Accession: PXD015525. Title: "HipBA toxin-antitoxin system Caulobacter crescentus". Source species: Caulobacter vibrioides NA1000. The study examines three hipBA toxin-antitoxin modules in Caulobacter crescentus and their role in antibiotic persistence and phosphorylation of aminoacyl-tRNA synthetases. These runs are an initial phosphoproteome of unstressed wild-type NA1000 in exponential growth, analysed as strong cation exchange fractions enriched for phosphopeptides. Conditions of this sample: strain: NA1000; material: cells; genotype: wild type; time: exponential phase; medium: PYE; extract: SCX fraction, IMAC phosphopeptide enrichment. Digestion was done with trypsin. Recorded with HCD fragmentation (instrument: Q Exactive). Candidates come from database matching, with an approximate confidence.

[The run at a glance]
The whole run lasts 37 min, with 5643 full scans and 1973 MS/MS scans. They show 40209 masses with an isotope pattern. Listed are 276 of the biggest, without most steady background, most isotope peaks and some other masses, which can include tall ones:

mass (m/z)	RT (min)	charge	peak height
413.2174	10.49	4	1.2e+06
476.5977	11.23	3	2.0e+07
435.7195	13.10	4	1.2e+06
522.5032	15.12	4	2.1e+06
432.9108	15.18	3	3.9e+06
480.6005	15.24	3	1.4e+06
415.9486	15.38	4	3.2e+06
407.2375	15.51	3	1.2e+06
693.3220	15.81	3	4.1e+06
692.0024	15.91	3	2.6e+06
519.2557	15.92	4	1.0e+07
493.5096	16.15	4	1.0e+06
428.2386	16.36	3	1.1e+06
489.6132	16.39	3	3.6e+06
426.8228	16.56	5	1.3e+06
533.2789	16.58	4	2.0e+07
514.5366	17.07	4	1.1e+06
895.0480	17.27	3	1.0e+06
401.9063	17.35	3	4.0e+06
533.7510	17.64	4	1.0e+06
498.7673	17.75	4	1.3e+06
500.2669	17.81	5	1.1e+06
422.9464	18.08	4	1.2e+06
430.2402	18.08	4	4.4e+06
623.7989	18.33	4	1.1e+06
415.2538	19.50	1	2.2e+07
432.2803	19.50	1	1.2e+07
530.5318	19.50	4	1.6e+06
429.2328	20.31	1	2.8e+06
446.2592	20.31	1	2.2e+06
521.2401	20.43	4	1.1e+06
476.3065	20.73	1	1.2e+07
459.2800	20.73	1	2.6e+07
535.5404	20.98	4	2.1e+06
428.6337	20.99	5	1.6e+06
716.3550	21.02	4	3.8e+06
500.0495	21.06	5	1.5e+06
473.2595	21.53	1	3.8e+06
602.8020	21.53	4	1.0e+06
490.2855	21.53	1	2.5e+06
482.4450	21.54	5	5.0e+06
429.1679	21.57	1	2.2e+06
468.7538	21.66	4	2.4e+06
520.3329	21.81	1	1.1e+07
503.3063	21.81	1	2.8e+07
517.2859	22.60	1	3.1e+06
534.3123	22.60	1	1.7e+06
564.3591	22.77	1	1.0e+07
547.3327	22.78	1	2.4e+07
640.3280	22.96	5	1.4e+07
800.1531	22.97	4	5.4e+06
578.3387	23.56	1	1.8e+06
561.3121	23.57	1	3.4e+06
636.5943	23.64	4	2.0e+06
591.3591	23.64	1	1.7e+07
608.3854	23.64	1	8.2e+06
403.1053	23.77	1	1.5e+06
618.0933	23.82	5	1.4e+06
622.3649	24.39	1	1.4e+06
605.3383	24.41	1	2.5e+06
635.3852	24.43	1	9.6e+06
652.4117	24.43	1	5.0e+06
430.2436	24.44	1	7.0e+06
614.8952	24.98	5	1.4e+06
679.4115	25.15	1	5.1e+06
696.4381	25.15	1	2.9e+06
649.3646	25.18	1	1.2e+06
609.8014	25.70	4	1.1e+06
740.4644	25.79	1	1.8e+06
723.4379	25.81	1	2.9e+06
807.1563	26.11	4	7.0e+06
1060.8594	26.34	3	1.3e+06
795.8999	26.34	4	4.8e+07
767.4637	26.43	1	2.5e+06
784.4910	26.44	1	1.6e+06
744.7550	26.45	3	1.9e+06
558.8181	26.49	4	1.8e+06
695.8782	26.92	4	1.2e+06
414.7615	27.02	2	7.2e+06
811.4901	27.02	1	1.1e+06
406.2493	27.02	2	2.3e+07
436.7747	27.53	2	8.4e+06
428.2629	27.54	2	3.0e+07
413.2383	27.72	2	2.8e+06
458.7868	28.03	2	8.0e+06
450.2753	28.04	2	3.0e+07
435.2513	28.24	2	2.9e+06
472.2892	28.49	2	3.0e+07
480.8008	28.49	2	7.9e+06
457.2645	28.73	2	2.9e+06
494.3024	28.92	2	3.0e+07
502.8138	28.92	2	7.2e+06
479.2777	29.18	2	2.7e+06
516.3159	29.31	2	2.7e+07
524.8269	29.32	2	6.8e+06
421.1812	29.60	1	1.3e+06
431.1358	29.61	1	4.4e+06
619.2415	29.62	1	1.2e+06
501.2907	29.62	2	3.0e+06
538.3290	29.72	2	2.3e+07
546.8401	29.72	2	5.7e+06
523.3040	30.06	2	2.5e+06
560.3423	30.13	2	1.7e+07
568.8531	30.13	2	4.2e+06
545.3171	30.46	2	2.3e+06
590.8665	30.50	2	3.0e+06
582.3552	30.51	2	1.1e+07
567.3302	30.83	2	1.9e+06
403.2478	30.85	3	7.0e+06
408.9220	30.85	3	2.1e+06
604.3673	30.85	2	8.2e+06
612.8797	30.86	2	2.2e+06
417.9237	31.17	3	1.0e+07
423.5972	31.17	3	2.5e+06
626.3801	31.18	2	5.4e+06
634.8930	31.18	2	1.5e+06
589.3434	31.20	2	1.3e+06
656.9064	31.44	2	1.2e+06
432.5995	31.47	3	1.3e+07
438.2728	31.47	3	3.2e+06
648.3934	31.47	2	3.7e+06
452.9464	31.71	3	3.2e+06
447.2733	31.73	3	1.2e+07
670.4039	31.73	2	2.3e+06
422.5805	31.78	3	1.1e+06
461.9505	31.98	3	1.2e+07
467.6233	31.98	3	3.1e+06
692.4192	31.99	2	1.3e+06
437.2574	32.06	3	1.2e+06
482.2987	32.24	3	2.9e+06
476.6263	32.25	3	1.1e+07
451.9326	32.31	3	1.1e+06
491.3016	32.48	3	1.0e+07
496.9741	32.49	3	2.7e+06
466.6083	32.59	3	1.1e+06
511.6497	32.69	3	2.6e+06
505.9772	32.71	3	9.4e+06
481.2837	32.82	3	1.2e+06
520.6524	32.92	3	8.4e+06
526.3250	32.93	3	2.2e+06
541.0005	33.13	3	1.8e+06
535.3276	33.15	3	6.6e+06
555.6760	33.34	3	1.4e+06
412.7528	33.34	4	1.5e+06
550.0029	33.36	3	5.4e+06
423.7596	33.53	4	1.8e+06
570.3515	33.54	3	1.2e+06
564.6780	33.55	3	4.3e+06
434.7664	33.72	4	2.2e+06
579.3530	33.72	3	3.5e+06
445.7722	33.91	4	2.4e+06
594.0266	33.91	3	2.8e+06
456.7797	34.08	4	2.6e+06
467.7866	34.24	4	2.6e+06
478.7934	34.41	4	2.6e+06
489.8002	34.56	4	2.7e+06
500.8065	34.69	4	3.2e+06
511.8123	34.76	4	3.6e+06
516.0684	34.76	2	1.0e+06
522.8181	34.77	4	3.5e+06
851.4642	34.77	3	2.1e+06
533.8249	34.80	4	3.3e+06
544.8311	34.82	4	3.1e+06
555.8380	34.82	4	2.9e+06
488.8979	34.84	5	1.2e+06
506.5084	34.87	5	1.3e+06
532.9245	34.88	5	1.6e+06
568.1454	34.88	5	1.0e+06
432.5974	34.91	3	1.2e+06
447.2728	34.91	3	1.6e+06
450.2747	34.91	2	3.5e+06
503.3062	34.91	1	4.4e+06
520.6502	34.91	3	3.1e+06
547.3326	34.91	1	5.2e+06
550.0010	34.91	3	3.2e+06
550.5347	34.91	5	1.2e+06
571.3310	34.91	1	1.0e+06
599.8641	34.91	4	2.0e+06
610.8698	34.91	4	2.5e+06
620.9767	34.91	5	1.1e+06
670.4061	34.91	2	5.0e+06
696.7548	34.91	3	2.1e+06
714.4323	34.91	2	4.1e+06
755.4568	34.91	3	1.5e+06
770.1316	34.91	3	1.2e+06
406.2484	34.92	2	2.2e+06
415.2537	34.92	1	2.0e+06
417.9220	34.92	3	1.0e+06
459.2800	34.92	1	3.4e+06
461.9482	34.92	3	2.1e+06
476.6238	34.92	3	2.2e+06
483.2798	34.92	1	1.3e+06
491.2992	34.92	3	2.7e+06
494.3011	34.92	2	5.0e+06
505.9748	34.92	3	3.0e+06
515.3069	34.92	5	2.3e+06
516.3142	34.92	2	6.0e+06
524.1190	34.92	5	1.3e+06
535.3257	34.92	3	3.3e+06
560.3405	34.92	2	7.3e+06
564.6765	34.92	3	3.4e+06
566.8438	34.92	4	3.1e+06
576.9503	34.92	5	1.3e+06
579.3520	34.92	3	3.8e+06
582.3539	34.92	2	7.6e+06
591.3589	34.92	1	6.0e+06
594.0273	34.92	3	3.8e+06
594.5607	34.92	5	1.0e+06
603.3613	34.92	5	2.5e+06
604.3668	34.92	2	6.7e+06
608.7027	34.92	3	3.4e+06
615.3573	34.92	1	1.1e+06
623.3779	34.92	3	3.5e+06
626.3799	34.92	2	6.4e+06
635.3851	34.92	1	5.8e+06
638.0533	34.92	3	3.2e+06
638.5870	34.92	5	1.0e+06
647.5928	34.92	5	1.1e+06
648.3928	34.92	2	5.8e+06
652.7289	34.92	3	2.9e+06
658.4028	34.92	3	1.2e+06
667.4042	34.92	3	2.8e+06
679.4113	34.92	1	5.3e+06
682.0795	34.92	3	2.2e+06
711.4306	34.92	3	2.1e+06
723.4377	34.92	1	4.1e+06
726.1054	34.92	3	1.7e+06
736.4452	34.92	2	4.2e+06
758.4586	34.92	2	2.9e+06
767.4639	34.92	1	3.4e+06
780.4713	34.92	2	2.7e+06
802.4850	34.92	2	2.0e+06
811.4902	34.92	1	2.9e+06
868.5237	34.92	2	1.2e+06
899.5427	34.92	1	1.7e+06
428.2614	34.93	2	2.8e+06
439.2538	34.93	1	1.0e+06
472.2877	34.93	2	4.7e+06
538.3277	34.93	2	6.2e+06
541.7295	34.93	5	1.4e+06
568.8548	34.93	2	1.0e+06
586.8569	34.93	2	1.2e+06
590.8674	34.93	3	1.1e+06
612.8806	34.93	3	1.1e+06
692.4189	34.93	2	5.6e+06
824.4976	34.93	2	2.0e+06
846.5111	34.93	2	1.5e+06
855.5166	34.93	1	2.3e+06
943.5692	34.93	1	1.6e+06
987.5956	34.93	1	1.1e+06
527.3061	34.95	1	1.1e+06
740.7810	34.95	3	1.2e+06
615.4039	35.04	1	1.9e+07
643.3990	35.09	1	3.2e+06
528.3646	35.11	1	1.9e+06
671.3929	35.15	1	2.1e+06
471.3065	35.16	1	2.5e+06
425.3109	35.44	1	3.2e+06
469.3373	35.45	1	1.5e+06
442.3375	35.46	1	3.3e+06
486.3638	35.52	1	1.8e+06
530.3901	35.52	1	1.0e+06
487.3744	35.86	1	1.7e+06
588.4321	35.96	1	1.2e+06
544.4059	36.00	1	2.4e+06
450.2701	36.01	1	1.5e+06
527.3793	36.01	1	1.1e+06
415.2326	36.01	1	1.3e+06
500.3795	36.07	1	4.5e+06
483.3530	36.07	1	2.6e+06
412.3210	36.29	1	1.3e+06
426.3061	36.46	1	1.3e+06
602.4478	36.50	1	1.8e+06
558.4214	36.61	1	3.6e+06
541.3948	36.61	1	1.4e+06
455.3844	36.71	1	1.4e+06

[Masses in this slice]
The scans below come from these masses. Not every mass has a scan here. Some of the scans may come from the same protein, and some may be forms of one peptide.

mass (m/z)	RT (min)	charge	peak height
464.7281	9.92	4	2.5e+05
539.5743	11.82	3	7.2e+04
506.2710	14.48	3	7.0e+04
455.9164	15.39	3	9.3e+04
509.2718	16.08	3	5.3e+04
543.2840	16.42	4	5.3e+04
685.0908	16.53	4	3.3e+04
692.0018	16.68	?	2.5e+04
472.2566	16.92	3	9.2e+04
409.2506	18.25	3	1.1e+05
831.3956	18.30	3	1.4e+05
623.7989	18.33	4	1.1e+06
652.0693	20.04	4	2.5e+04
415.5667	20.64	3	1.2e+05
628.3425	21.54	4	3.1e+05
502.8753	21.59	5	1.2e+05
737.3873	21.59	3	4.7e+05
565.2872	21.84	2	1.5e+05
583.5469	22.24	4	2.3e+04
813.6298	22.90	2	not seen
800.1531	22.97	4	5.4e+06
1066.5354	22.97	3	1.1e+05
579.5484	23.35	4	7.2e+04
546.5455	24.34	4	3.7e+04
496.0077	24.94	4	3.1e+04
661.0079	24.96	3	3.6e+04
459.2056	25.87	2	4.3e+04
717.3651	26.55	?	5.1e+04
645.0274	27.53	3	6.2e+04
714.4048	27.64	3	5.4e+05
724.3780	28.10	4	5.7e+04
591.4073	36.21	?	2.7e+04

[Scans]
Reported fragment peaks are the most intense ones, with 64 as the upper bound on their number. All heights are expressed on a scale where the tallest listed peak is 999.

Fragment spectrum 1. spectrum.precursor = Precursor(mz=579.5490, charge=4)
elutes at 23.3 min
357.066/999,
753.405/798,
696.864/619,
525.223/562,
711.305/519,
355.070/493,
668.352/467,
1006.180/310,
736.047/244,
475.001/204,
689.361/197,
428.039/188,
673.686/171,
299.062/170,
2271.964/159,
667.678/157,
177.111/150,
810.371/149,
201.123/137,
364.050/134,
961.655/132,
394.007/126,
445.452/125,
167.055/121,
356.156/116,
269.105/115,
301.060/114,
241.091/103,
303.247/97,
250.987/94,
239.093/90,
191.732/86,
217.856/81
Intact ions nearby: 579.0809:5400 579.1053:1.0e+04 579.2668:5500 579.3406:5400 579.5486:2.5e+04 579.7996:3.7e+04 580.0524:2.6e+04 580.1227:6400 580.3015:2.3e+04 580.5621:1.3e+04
Candidate: HMQQWVLGPVHDDQRDLLK
Match probability: 90%
Assigned peaks:
y13++ 753.405
y12++ 696.864
b4+ 525.223
b5+ 711.305
y11++ 668.352
b6+ 810.371
b5++ 356.156
b2+ 269.105

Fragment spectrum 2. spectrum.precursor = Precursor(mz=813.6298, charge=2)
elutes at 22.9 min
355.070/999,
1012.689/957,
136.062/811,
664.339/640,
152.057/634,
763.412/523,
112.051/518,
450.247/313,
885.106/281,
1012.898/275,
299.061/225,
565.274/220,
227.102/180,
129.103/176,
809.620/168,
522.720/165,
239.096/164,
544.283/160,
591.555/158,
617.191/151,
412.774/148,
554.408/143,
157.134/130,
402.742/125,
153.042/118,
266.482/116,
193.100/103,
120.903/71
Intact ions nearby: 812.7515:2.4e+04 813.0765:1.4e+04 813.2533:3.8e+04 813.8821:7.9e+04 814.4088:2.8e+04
Candidate: not identified

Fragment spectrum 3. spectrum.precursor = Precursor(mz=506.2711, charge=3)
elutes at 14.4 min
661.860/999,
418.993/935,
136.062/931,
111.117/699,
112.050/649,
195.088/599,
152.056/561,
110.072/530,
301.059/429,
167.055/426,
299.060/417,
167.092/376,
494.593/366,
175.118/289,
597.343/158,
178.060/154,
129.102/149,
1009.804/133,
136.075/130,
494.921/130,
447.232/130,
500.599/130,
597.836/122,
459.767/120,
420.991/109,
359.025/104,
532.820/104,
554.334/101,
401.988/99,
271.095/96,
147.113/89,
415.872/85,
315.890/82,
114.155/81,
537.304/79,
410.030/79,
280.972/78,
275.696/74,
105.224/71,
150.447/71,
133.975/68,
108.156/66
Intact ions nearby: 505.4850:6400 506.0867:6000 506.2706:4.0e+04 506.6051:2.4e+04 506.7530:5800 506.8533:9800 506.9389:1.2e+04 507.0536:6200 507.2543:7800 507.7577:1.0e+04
Candidate: GHEEVREAHAILR
Match probability: 90%
Assigned peaks:
y11++ 661.860
b2+ 195.088
imm. H 110.072
a2+ 167.092
y1+ 175.118
y10++ 597.343
prec-NH3+++ 500.599
y9++ 532.820

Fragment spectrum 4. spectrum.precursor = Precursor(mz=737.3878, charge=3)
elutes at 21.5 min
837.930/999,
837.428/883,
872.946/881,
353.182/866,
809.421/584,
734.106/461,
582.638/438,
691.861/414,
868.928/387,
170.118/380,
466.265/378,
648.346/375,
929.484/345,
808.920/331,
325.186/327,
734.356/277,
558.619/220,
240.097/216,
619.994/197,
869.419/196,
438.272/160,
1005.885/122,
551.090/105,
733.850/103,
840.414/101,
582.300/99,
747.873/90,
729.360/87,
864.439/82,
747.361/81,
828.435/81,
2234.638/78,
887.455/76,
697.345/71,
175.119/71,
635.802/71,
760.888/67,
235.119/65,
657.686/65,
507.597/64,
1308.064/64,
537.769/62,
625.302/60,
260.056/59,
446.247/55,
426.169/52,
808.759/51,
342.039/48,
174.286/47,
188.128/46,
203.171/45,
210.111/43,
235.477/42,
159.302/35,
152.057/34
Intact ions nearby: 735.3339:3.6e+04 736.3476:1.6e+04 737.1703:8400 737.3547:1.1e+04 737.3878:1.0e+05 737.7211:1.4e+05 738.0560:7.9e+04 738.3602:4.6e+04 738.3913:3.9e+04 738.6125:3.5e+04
Candidate: (pyro)-QQIIAGPHSPGYYRVNGTIR
Match probability: 90%
Assigned peaks:
y15++ M+1 837.930
y15++ 837.428
y16++ 872.946
b3+ 353.182
y14++ M+1 809.421
y12++ 691.861
b4+ 466.265
y11++ 648.346
y17++ 929.484
y14++ 808.920
a3+ 325.186
b2+ 240.097
y17+++ 619.994
a4+ 438.272
int(YYRV) 582.300
y16-NH3++ 864.439
b8+ 828.435
y1+ 175.119
int(PH) 235.119
y18+++ 657.686

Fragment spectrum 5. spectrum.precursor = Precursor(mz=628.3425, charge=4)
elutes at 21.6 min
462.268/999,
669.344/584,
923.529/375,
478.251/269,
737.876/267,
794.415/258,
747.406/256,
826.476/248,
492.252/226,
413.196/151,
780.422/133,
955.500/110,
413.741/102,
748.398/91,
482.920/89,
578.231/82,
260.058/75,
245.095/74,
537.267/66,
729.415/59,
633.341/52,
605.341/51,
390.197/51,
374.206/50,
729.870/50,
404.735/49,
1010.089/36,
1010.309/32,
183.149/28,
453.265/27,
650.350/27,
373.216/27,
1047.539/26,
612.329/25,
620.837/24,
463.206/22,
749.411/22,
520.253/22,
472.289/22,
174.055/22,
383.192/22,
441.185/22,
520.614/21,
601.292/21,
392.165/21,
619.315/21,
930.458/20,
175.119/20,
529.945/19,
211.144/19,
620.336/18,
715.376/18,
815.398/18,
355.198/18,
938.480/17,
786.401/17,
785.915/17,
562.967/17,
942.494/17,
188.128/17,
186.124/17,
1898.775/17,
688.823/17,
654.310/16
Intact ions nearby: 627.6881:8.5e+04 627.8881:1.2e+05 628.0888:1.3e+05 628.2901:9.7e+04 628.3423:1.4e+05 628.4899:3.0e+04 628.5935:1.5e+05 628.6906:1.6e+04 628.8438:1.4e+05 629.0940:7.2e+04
Candidate: RGEVRLEDPVADHLPPGTVVPTR
Match probability: 90%
Assigned peaks:
y9++ 462.268
b12++ 669.344
y9+ 923.529
b8++ 478.251
b13++ 737.876
b14++ 794.415
y8+ 826.476
b13+++ 492.252
b8+ 955.500
y8++ 413.741
y7+ 729.415
y8-H2O++ 404.735
int(LP-CO) 183.149
y9-H2O++ 453.265
y3+ 373.216
int(PVADH) 520.253
y4+ 472.289
int(DPVA) 383.192
y1+ 175.119
b14+++ 529.945
int(LP) 211.144
int(PGTV) 355.198
b8-NH3+ 938.480

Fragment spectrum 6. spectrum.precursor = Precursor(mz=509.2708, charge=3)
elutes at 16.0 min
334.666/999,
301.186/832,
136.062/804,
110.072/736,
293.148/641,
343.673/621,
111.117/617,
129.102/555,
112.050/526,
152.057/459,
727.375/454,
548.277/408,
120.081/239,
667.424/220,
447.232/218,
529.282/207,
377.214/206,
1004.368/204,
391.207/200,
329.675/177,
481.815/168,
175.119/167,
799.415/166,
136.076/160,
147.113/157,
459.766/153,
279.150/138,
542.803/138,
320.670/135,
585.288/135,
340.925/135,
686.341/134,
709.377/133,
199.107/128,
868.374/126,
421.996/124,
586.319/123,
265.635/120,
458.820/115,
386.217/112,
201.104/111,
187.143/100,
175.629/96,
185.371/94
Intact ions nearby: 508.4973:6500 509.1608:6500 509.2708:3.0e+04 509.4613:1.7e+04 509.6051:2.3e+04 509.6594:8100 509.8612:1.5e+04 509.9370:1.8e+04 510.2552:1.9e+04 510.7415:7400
Candidate: RAYGHTIPTPMPGK
Match probability: 90%
Assigned peaks:
b6-H2O++ 334.666
y3+ 301.186
imm. H 110.072
b5++ 293.148
b6++ 343.673
y1-H2O+ 129.102
y7+ 727.375
y5+ 529.282
b3+ 391.207
b7+ 799.415
imm. Y 136.076
y1+ 147.113
b5+ 585.288
b6+ 686.341
y7-H2O+ 709.377
int(PT) 199.107

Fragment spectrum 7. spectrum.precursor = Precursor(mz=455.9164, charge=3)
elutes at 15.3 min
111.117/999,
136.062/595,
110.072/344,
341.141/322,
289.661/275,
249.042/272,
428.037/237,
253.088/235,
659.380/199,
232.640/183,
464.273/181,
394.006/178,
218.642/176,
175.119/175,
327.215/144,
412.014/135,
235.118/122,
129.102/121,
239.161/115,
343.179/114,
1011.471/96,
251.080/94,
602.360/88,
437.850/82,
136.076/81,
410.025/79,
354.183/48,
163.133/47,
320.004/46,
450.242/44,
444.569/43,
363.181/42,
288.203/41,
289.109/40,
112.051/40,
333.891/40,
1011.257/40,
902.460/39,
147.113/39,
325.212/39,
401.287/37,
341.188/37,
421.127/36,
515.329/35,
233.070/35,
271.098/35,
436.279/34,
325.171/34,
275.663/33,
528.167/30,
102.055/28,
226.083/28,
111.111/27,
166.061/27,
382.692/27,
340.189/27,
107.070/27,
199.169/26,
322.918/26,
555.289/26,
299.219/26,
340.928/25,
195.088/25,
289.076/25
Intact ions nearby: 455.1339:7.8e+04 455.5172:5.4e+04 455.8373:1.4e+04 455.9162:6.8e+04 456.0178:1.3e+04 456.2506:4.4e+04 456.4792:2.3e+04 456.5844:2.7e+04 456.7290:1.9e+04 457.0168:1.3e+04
Candidate: RGLHNEGSNLLR
Match probability: 99%
Assigned peaks:
imm. H 110.072
b5++ 289.661
y6+ 659.380
b4++ 232.640
b4+ 464.273
y1+ 175.119
b3+ 327.215
y5+ 602.360
b6++ 354.183
prec-NH3+++ 450.242
y2+ 288.203
y8+ 902.460
y3+ 401.287
y4+ 515.329
a4+ 436.279
imm. E 102.055
b7++ 382.692
a3+ 299.219

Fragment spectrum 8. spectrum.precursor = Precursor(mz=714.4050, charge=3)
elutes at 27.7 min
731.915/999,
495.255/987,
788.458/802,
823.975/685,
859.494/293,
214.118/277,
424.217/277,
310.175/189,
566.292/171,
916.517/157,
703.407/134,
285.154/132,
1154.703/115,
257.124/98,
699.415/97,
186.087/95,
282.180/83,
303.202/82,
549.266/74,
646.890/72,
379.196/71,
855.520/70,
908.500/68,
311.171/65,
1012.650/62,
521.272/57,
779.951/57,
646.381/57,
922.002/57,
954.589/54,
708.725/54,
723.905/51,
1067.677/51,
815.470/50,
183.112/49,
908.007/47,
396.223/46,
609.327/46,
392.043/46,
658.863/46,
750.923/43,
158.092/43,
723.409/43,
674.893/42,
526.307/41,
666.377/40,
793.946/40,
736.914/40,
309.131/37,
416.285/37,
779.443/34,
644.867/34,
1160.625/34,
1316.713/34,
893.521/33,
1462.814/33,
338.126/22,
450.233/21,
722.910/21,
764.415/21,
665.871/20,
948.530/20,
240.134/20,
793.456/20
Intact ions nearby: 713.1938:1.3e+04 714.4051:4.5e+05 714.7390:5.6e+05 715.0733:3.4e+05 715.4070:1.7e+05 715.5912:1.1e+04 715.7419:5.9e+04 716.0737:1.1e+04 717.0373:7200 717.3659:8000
Candidate: (pyro)-QVVNAALGGGHSIVRPWLGVK
Match probability: 99%
Assigned peaks:
y14++ 731.915
b5+ 495.255
y15++ 788.458
y16++ 823.975
y17++ 859.494
int(VN) 214.118
b4+ 424.217
b3+ 310.175
b6+ 566.292
y18++ 916.517
y13++ 703.407
int(VNA) 285.154
y10+ 1154.703
int(NAA) 257.124
y6+ 699.415
int(NA) 186.087
a3+ 282.180
y3+ 303.202
b6-NH3+ 549.266
y7+ 855.520
y15-NH3++ 779.951
y11++ 646.381
y8+ 954.589
prec-NH3+++ 708.725
y14-NH3++ M+1 723.905
y9+ 1067.677
y16-NH3++ 815.470
a2+ 183.112
y18-NH3++ 908.007
a4+ 396.223
int(NA-CO) 158.092
y14-NH3++ 723.409
y12++ 674.893
y12-NH3++ 666.377
int(GGGH) 309.131
y4+ 416.285
y15-H2O++ 779.443
y14+ 1462.814
y14-H2O++ 722.910

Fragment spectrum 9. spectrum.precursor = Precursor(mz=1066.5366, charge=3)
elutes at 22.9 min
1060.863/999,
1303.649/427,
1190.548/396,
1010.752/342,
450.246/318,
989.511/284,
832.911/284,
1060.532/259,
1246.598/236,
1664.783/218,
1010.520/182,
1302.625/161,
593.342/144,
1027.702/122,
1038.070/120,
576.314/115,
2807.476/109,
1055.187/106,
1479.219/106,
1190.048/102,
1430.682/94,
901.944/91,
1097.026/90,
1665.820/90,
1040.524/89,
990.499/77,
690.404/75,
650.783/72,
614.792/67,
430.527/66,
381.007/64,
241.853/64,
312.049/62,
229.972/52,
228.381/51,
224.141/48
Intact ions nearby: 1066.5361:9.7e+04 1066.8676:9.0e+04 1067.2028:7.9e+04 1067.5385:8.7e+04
Candidate: QLTHLLIYNNGEHPHQAQNPEVVDFAGR
Match probability: 90%
Assigned peaks:
prec-NH3+++ 1060.863
y4+ 450.246
y9+ 989.511
y15++ 832.911
prec-H2O+++ 1060.532
y22++ 1246.598
y15+ 1664.783
y12+ 1302.625
b5+ 593.342
b5-NH3+ 576.314
y21++ 1190.048
y13+ 1430.682
b2-H2O+ 224.141

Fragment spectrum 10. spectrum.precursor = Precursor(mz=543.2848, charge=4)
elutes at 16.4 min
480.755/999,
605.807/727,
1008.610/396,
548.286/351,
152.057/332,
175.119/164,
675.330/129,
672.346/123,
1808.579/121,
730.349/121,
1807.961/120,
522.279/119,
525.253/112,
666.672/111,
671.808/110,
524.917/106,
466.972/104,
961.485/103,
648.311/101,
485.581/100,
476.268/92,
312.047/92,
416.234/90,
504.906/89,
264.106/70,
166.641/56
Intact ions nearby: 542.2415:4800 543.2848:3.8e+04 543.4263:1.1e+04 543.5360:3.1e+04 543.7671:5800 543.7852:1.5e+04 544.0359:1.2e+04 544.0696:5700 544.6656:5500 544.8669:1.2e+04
Candidate: RPDRVVVGTDDERAQAVMR
Match probability: 60%
Assigned peaks:
y8++ 480.755
b11++ 605.807
y1+ 175.119
y4+ 476.268
y7++ 416.234

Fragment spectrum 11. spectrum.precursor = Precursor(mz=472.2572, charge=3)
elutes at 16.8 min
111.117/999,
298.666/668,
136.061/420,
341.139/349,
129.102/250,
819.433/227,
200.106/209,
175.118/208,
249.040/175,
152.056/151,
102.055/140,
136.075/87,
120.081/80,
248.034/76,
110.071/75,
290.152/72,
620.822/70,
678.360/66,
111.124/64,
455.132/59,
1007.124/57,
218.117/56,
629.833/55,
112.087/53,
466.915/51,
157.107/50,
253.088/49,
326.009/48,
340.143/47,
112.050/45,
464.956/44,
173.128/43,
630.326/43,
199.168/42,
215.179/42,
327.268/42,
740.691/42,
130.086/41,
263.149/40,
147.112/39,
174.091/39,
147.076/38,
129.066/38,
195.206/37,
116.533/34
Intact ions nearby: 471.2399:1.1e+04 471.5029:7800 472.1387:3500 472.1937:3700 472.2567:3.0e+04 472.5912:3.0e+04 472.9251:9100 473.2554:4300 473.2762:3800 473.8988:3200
Candidate: RPARDPALSFER
Match probability: 50%
Assigned peaks:
b5++ 298.666
y7+ 819.433
y1+ 175.118
imm. E 102.055
imm. F 120.081
b5-NH3++ 290.152
b11++ 620.822
y11++ 629.833
imm. R-NH3 112.087
y1-H2O+ 157.107

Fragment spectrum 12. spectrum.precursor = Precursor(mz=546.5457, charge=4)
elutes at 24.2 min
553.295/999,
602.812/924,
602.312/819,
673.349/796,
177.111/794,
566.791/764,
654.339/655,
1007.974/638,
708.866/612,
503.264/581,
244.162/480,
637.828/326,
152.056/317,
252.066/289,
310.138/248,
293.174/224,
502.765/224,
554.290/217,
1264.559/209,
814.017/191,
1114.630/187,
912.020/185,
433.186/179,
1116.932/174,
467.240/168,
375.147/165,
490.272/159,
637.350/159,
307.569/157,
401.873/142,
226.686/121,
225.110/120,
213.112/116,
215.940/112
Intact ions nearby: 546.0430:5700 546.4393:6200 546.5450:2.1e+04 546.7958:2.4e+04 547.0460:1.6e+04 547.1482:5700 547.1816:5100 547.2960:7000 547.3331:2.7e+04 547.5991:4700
Candidate: RRASYGELAQAAAALTPPDPK
Match probability: 99%
Assigned peaks:
y5+ 553.295
b11++ M+1 602.812
b11++ 602.312
b13++ 673.349
b10++ 566.791
y6+ 654.339
b14++ 708.866
y2+ 244.162
b12++ 637.828
int(PPD) 310.138
b9++ 502.765
b8++ 467.240
b11+++ 401.873

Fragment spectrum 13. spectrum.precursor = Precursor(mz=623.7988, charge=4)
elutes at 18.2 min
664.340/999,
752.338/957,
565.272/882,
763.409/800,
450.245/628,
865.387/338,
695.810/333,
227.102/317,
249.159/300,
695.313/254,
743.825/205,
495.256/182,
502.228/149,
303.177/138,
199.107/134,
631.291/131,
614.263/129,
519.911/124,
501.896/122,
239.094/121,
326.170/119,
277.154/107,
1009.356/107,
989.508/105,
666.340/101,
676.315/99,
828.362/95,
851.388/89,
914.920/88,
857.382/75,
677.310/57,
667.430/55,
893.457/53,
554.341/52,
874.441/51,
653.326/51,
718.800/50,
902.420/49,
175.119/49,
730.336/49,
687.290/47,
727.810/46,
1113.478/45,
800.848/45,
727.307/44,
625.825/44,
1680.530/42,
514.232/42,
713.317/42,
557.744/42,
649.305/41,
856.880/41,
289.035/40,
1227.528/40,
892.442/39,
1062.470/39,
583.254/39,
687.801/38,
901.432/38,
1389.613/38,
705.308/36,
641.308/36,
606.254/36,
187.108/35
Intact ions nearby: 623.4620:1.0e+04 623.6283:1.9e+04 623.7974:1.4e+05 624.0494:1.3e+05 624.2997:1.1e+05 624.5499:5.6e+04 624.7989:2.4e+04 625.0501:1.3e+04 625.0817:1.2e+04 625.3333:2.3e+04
Candidate: IYNNGEHPHQAQNPEVVDFAGR
Match probability: 99%
Assigned peaks:
y6+ 664.340
b13++ 752.338
y5+ 565.272
y7+ 763.409
y4+ 450.245
b15++ 865.387
b12++ M+1 695.810
int(PE) 227.102
a2+ 249.159
b12++ 695.313
b13-NH3++ 743.825
y9++ 495.256
b13+++ M+1 502.228
y3+ 303.177
int(PE-CO) 199.107
b11++ 631.291
b13+++ 501.896
int(PEV) 326.170
b2+ 277.154
y9+ 989.508
int(PHQAQN) 676.315
b7+ 828.362
b16++ 914.920
b15-NH3++ M+1 857.382
y8-H2O+ 874.441
y1+ 175.119
b15-NH3++ 856.880
b9+ 1062.470
y16++ 901.432

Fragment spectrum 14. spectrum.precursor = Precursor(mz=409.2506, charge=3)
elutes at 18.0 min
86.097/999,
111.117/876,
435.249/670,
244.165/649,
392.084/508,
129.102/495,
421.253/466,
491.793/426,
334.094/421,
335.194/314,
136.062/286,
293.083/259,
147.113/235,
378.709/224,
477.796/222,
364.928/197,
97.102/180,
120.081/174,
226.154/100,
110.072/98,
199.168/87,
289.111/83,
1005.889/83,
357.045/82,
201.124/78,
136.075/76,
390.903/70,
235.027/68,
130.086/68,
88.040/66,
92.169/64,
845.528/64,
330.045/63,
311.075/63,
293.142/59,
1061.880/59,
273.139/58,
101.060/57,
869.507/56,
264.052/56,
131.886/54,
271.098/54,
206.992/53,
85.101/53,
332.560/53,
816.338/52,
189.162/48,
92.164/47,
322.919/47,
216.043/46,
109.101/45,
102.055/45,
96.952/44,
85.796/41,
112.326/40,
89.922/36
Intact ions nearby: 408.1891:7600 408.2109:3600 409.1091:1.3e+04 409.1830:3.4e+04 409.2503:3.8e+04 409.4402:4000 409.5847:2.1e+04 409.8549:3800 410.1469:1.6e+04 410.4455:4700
Candidate: RRLGADSLIPK
Match probability: 90%
Assigned peaks:
imm. L/I 86.097
b8++ 435.249
y2+ 244.165
y1-H2O+ 129.102
b9++ 491.793
b6++ 335.194
y1+ 147.113
b7++ 378.709
y2-H2O+ 226.154
y1-NH3+ 130.086
imm. D 88.040

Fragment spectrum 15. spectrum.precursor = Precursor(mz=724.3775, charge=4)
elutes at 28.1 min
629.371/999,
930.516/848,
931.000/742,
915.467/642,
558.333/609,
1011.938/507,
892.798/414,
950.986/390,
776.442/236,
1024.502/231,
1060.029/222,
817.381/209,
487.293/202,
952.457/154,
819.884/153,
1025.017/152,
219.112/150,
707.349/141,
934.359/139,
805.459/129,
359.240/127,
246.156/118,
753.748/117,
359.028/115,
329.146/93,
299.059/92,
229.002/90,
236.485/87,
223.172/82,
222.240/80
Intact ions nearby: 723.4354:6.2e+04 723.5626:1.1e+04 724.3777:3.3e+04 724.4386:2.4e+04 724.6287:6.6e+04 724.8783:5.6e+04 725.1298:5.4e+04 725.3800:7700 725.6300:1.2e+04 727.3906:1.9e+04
Candidate: AFPPHDIEQPVFRPVTSEAFAAQLAR
Match probability: 90%
Assigned peaks:
y6+ 629.371
y17++ 930.516
y5+ 558.333
y24+++ 892.798
b17-H2O++ 950.986
y7+ 776.442
b18++ 1024.502
b19++ 1060.029
y4+ 487.293
b2+ 219.112
y3+ 359.240
y2+ 246.156

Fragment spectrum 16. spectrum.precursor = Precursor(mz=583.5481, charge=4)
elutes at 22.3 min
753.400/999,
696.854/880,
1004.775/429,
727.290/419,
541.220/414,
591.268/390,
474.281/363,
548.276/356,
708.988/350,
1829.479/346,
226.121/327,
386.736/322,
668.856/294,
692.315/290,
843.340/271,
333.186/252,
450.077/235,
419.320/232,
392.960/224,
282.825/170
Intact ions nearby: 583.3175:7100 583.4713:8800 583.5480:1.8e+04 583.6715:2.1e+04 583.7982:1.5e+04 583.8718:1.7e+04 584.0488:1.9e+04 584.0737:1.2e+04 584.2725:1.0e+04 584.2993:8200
Against scan 1, this peptide measures about 16.00 Da heavier. Shared peaks include scan 1's y12++ and y13++. Shifted by that mass: scan 1's b4+ to 541.220, b5+ to 727.290.
Candidate: HM(ox)QQWVLGPVHDDQRDLLK
Match probability: 90%
Assigned peaks:
y13++ 753.400
y12++ 696.854
b5+ 727.290
b4+ 541.220
y6++ 386.736

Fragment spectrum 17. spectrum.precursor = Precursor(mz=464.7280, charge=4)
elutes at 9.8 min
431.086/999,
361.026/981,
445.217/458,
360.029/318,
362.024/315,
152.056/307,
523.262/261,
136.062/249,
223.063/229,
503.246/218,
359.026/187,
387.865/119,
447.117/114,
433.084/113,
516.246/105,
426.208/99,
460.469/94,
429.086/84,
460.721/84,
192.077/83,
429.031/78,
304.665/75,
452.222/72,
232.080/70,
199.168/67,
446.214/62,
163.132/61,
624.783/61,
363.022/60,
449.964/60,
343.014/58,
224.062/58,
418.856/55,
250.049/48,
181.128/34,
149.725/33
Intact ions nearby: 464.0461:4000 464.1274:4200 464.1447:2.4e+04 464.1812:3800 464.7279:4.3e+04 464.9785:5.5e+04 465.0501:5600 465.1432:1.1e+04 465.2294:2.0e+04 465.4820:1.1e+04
Candidate: GPRPDGDRPQGDRGGYR
Match probability: 80%
Assigned peaks:
y12+++ 445.217
b5+ 523.262
y9++ 503.246
y10+++ 387.865
b8++ 426.208
prec-NH3++++ 460.469
prec-NH3++++ M+1 460.721
y5++ 304.665
y4+ 452.222
b12++ 624.783

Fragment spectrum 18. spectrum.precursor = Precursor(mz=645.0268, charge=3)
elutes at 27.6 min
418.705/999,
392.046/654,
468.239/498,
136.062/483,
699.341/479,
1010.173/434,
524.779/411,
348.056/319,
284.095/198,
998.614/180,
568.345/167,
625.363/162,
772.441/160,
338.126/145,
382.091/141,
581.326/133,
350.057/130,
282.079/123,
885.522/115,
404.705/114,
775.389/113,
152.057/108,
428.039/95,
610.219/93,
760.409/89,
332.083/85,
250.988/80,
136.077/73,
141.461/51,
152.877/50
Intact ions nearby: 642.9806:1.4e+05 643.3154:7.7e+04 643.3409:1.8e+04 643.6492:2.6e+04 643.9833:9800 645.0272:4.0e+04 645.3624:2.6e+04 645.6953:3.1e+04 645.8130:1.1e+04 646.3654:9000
Candidate: GRGEALDHVLLFGPPGLGK
Match probability: 90%
Assigned peaks:
b8++ 418.705
b9++ 468.239
b7+ 699.341
b10++ 524.779
y10+ 998.614
y6+ 568.345
y7+ 625.363
y8+ 772.441
b11++ 581.326
y9+ 885.522
b3++ 136.077

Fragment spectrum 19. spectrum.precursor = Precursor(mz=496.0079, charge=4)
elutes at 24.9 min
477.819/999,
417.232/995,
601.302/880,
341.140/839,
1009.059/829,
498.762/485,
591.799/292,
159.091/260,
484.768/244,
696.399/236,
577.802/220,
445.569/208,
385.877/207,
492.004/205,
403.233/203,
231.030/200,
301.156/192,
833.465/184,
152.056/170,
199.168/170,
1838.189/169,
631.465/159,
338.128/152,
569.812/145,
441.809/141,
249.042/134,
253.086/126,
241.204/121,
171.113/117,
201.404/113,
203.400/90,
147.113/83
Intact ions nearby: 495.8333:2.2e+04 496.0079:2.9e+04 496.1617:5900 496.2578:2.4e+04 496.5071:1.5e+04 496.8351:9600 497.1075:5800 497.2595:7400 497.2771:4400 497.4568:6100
Candidate: SRPIELHYWPTPNGWK
Match probability: 90%
Assigned peaks:
b7++ 417.232
y5+ 601.302
b8++ 498.762
b9++ 591.799
imm. W 159.091
b6+ 696.399
y5++ 301.156
b7+ 833.465
y1+ 147.113

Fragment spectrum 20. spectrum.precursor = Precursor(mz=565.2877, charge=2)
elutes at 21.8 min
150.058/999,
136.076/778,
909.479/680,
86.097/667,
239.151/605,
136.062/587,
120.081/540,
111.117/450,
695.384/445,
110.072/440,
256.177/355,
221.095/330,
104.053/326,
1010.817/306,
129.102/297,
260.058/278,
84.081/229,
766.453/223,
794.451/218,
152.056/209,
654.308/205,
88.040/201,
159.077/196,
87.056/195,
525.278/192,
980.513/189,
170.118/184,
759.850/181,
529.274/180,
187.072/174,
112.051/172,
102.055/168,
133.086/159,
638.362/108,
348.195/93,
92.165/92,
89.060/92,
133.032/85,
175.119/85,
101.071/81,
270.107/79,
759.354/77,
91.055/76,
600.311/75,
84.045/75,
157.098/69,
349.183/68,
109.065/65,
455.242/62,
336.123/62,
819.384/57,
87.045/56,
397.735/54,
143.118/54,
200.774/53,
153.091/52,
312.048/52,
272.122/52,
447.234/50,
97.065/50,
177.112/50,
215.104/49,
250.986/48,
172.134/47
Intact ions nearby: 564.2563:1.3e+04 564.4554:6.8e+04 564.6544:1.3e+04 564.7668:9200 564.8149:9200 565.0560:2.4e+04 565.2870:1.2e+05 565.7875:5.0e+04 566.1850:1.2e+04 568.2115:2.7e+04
Candidate: VRPGDLGVDAM
Match probability: 99%
Assigned peaks:
y1+ 150.058
b9+ 909.479
imm. L/I 86.097
b2-NH3+ 239.151
b7+ 695.384
b2+ 256.177
y2+ 221.095
imm. M 104.053
int(GV-CO) 129.102
a8+ 766.453
b8+ 794.451
imm. D 88.040
int(DA-CO) 159.077
b5+ 525.278
b10+ 980.513
int(DA) 187.072
b6+ 638.362
b7++ 348.195
int(PGD) 270.107
int(GV) 157.098
b9++ 455.242
y3+ 336.123
int(GVD) 272.122
int(VD) 215.104

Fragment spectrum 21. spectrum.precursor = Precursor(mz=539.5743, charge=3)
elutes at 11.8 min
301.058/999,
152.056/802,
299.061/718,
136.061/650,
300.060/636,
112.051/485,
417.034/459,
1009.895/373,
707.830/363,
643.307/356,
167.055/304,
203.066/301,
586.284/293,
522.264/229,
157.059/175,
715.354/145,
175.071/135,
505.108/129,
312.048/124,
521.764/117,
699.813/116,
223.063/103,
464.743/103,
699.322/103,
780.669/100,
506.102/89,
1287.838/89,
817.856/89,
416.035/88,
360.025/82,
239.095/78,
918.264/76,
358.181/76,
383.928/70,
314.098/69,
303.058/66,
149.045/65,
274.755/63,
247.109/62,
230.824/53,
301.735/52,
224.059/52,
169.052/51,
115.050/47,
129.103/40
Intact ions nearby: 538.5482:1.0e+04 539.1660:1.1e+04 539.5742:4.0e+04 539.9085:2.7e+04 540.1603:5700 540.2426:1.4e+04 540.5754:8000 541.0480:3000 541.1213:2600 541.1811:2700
Candidate: SDENENGRPGGRTPM
Match probability: 99%
Assigned peaks:
y13++ 707.830
y12++ 643.307
b2+ 203.066
y11++ 586.284
y7+ 715.354
a2+ 175.071
y10++ 521.764
y9++ 464.743
y13-NH3++ 699.322
y7++ 358.181
b3-H2O+ 314.098
y2+ 247.109

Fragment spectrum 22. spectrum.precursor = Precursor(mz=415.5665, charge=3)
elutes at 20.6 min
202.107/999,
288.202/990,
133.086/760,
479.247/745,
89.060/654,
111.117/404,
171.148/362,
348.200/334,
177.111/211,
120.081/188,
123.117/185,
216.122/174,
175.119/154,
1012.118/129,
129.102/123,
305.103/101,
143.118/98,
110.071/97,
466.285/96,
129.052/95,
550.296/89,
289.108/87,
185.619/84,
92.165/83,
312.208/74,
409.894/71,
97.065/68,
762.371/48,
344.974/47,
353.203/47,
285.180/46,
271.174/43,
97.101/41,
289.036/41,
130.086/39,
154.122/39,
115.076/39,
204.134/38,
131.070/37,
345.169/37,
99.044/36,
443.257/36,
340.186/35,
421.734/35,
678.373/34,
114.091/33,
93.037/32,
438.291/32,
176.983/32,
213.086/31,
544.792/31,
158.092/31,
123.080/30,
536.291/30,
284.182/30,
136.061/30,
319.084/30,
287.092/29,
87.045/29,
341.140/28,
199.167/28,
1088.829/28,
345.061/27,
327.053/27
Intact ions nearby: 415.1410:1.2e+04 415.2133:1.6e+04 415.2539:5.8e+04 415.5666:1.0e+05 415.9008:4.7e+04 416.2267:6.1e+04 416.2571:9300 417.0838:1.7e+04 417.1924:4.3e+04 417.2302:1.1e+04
Candidate: RGRLPDFDLR
Match probability: 98%
Assigned peaks:
y2+ 288.202
b8++ 479.247
b6++ 348.200
imm. F 120.081
y1+ 175.119
b4-NH3+ 466.285
y4+ 550.296
b3++ 185.619
prec-NH3+++ 409.894
y6+ 762.371
b3-NH3+ 353.203
y2-NH3+ 271.174
b7++ 421.734
y9++ 544.792
y1-NH3+ 158.092

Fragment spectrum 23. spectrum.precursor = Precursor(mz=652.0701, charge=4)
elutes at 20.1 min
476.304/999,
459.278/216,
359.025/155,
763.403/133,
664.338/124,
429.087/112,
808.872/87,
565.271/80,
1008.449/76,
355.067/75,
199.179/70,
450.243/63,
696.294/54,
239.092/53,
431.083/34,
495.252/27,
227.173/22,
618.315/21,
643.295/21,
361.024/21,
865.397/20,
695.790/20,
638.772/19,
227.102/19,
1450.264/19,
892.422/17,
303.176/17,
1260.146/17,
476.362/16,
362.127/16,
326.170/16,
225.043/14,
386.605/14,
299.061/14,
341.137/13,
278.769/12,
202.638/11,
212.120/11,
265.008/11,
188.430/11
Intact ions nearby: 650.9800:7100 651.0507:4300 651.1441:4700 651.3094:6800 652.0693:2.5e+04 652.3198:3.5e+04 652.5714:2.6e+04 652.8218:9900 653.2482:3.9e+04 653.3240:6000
Relative to scan 13, the neutral mass is about 113.09 Da heavier. Recurring here: scan 13's y3+, y4+, y5+, y6+, y7+ and y9++. Shifted by that mass, divided by the ion's charge: scan 13's b13++ to 808.872 (b14++ here).
Candidate: LIYNNGEHPHQAQNPEVVDFAGR
Match probability: 90%
Assigned peaks:
y7+ 763.403
y6+ 664.338
b14++ 808.872
y5+ 565.271
a2+ 199.179
y4+ 450.243
y9++ 495.252
b2+ 227.173
b5+ 618.315
b11-H2O++ 643.295
y16-H2O++ 892.422
y3+ 303.176
int(PEV) 326.170

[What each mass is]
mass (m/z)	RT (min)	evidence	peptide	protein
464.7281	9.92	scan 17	GPRPDGDRPQGDRGGYR (uncertain)	infB, if the peptide is right
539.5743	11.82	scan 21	SDENENGRPGGRTPM	infB
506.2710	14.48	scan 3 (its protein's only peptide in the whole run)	GHEEVREAHAILR	plsX (rests on one peptide)
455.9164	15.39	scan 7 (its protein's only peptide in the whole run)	RGLHNEGSNLLR	CCNA_02430 (rests on one peptide)
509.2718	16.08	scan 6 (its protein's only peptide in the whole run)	RAYGHTIPTPMPGK	Succinic semialdehyde dehydrogenase (A0A0H3CEE2) (rests on one peptide)
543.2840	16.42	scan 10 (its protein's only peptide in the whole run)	RPDRVVVGTDDERAQAVMR (uncertain)	UDP-glucose 6-dehydrogenase (A0A0H3C951), if the peptide is right (rests on one peptide)
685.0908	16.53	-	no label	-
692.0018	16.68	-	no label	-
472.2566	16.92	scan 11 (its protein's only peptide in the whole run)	RPARDPALSFER (uncertain)	P-type Zn(2+) transporter (A0A0H3CA19), if the peptide is right (rests on one peptide)
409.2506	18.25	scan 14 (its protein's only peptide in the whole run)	RRLGADSLIPK	ettA (rests on one peptide)
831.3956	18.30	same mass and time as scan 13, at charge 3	IYNNGEHPHQAQNPEVVDFAGR	rplM
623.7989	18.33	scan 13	IYNNGEHPHQAQNPEVVDFAGR	rplM
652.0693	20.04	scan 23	LIYNNGEHPHQAQNPEVVDFAGR	rplM
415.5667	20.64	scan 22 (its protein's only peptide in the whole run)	RGRLPDFDLR	Tetratricopeptide repeat family protein (A0A0H3C7F7) (rests on one peptide)
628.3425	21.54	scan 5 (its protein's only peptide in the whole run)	RGEVRLEDPVADHLPPGTVVPTR	Beta-lactamase family protein (A0A0H3CDJ1) (rests on one peptide)
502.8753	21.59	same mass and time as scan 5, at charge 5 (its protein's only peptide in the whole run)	RGEVRLEDPVADHLPPGTVVPTR	Beta-lactamase family protein (A0A0H3CDJ1) (rests on one peptide)
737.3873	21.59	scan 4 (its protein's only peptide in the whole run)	(pyro)-QQIIAGPHSPGYYRVNGTIR	Zinc metalloprotease (A0A0H3CCN8) (rests on one peptide)
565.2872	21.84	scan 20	VRPGDLGVDAM	gcvPB
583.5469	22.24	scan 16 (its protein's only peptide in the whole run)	HM(ox)QQWVLGPVHDDQRDLLK	Very-long-chain acyl-CoA synthetase (A0A0H3CAI6) (rests on one peptide)
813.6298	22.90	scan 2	no label	-
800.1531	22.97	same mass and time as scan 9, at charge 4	QLTHLLIYNNGEHPHQAQNPEVVDFAGR	rplM
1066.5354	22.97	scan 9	QLTHLLIYNNGEHPHQAQNPEVVDFAGR	rplM
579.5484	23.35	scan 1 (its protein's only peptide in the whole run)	HMQQWVLGPVHDDQRDLLK	Very-long-chain acyl-CoA synthetase (A0A0H3CAI6) (rests on one peptide)
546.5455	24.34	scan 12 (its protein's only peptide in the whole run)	RRASYGELAQAAAALTPPDPK	Membrane-bound aldehyde dehydrogenase, large subunit (A0A0H3CA84) (rests on one peptide)
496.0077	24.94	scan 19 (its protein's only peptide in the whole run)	SRPIELHYWPTPNGWK	Glutathione S-transferase (A0A0H3CAQ4) (rests on one peptide)
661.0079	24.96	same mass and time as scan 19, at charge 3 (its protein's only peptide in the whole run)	SRPIELHYWPTPNGWK	Glutathione S-transferase (A0A0H3CAQ4) (rests on one peptide)
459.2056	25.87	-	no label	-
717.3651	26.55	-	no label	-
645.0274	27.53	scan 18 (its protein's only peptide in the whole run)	GRGEALDHVLLFGPPGLGK	ruvB (rests on one peptide)
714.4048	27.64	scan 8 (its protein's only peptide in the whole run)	(pyro)-QVVNAALGGGHSIVRPWLGVK	DegP/HtrA-family serine protease (A0A0H3C696) (rests on one peptide)
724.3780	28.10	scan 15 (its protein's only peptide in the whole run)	AFPPHDIEQPVFRPVTSEAFAAQLAR	ADP-ribosylglycohydrolase (A0A0H3C947) (rests on one peptide)
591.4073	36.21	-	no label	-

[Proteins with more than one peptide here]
- Scans 9, 13 and 23: 3 peptides of Large ribosomal subunit protein uL13 (rplM, A0A0H3C7X8). These scans cover residues 122-149 of its 157 residues.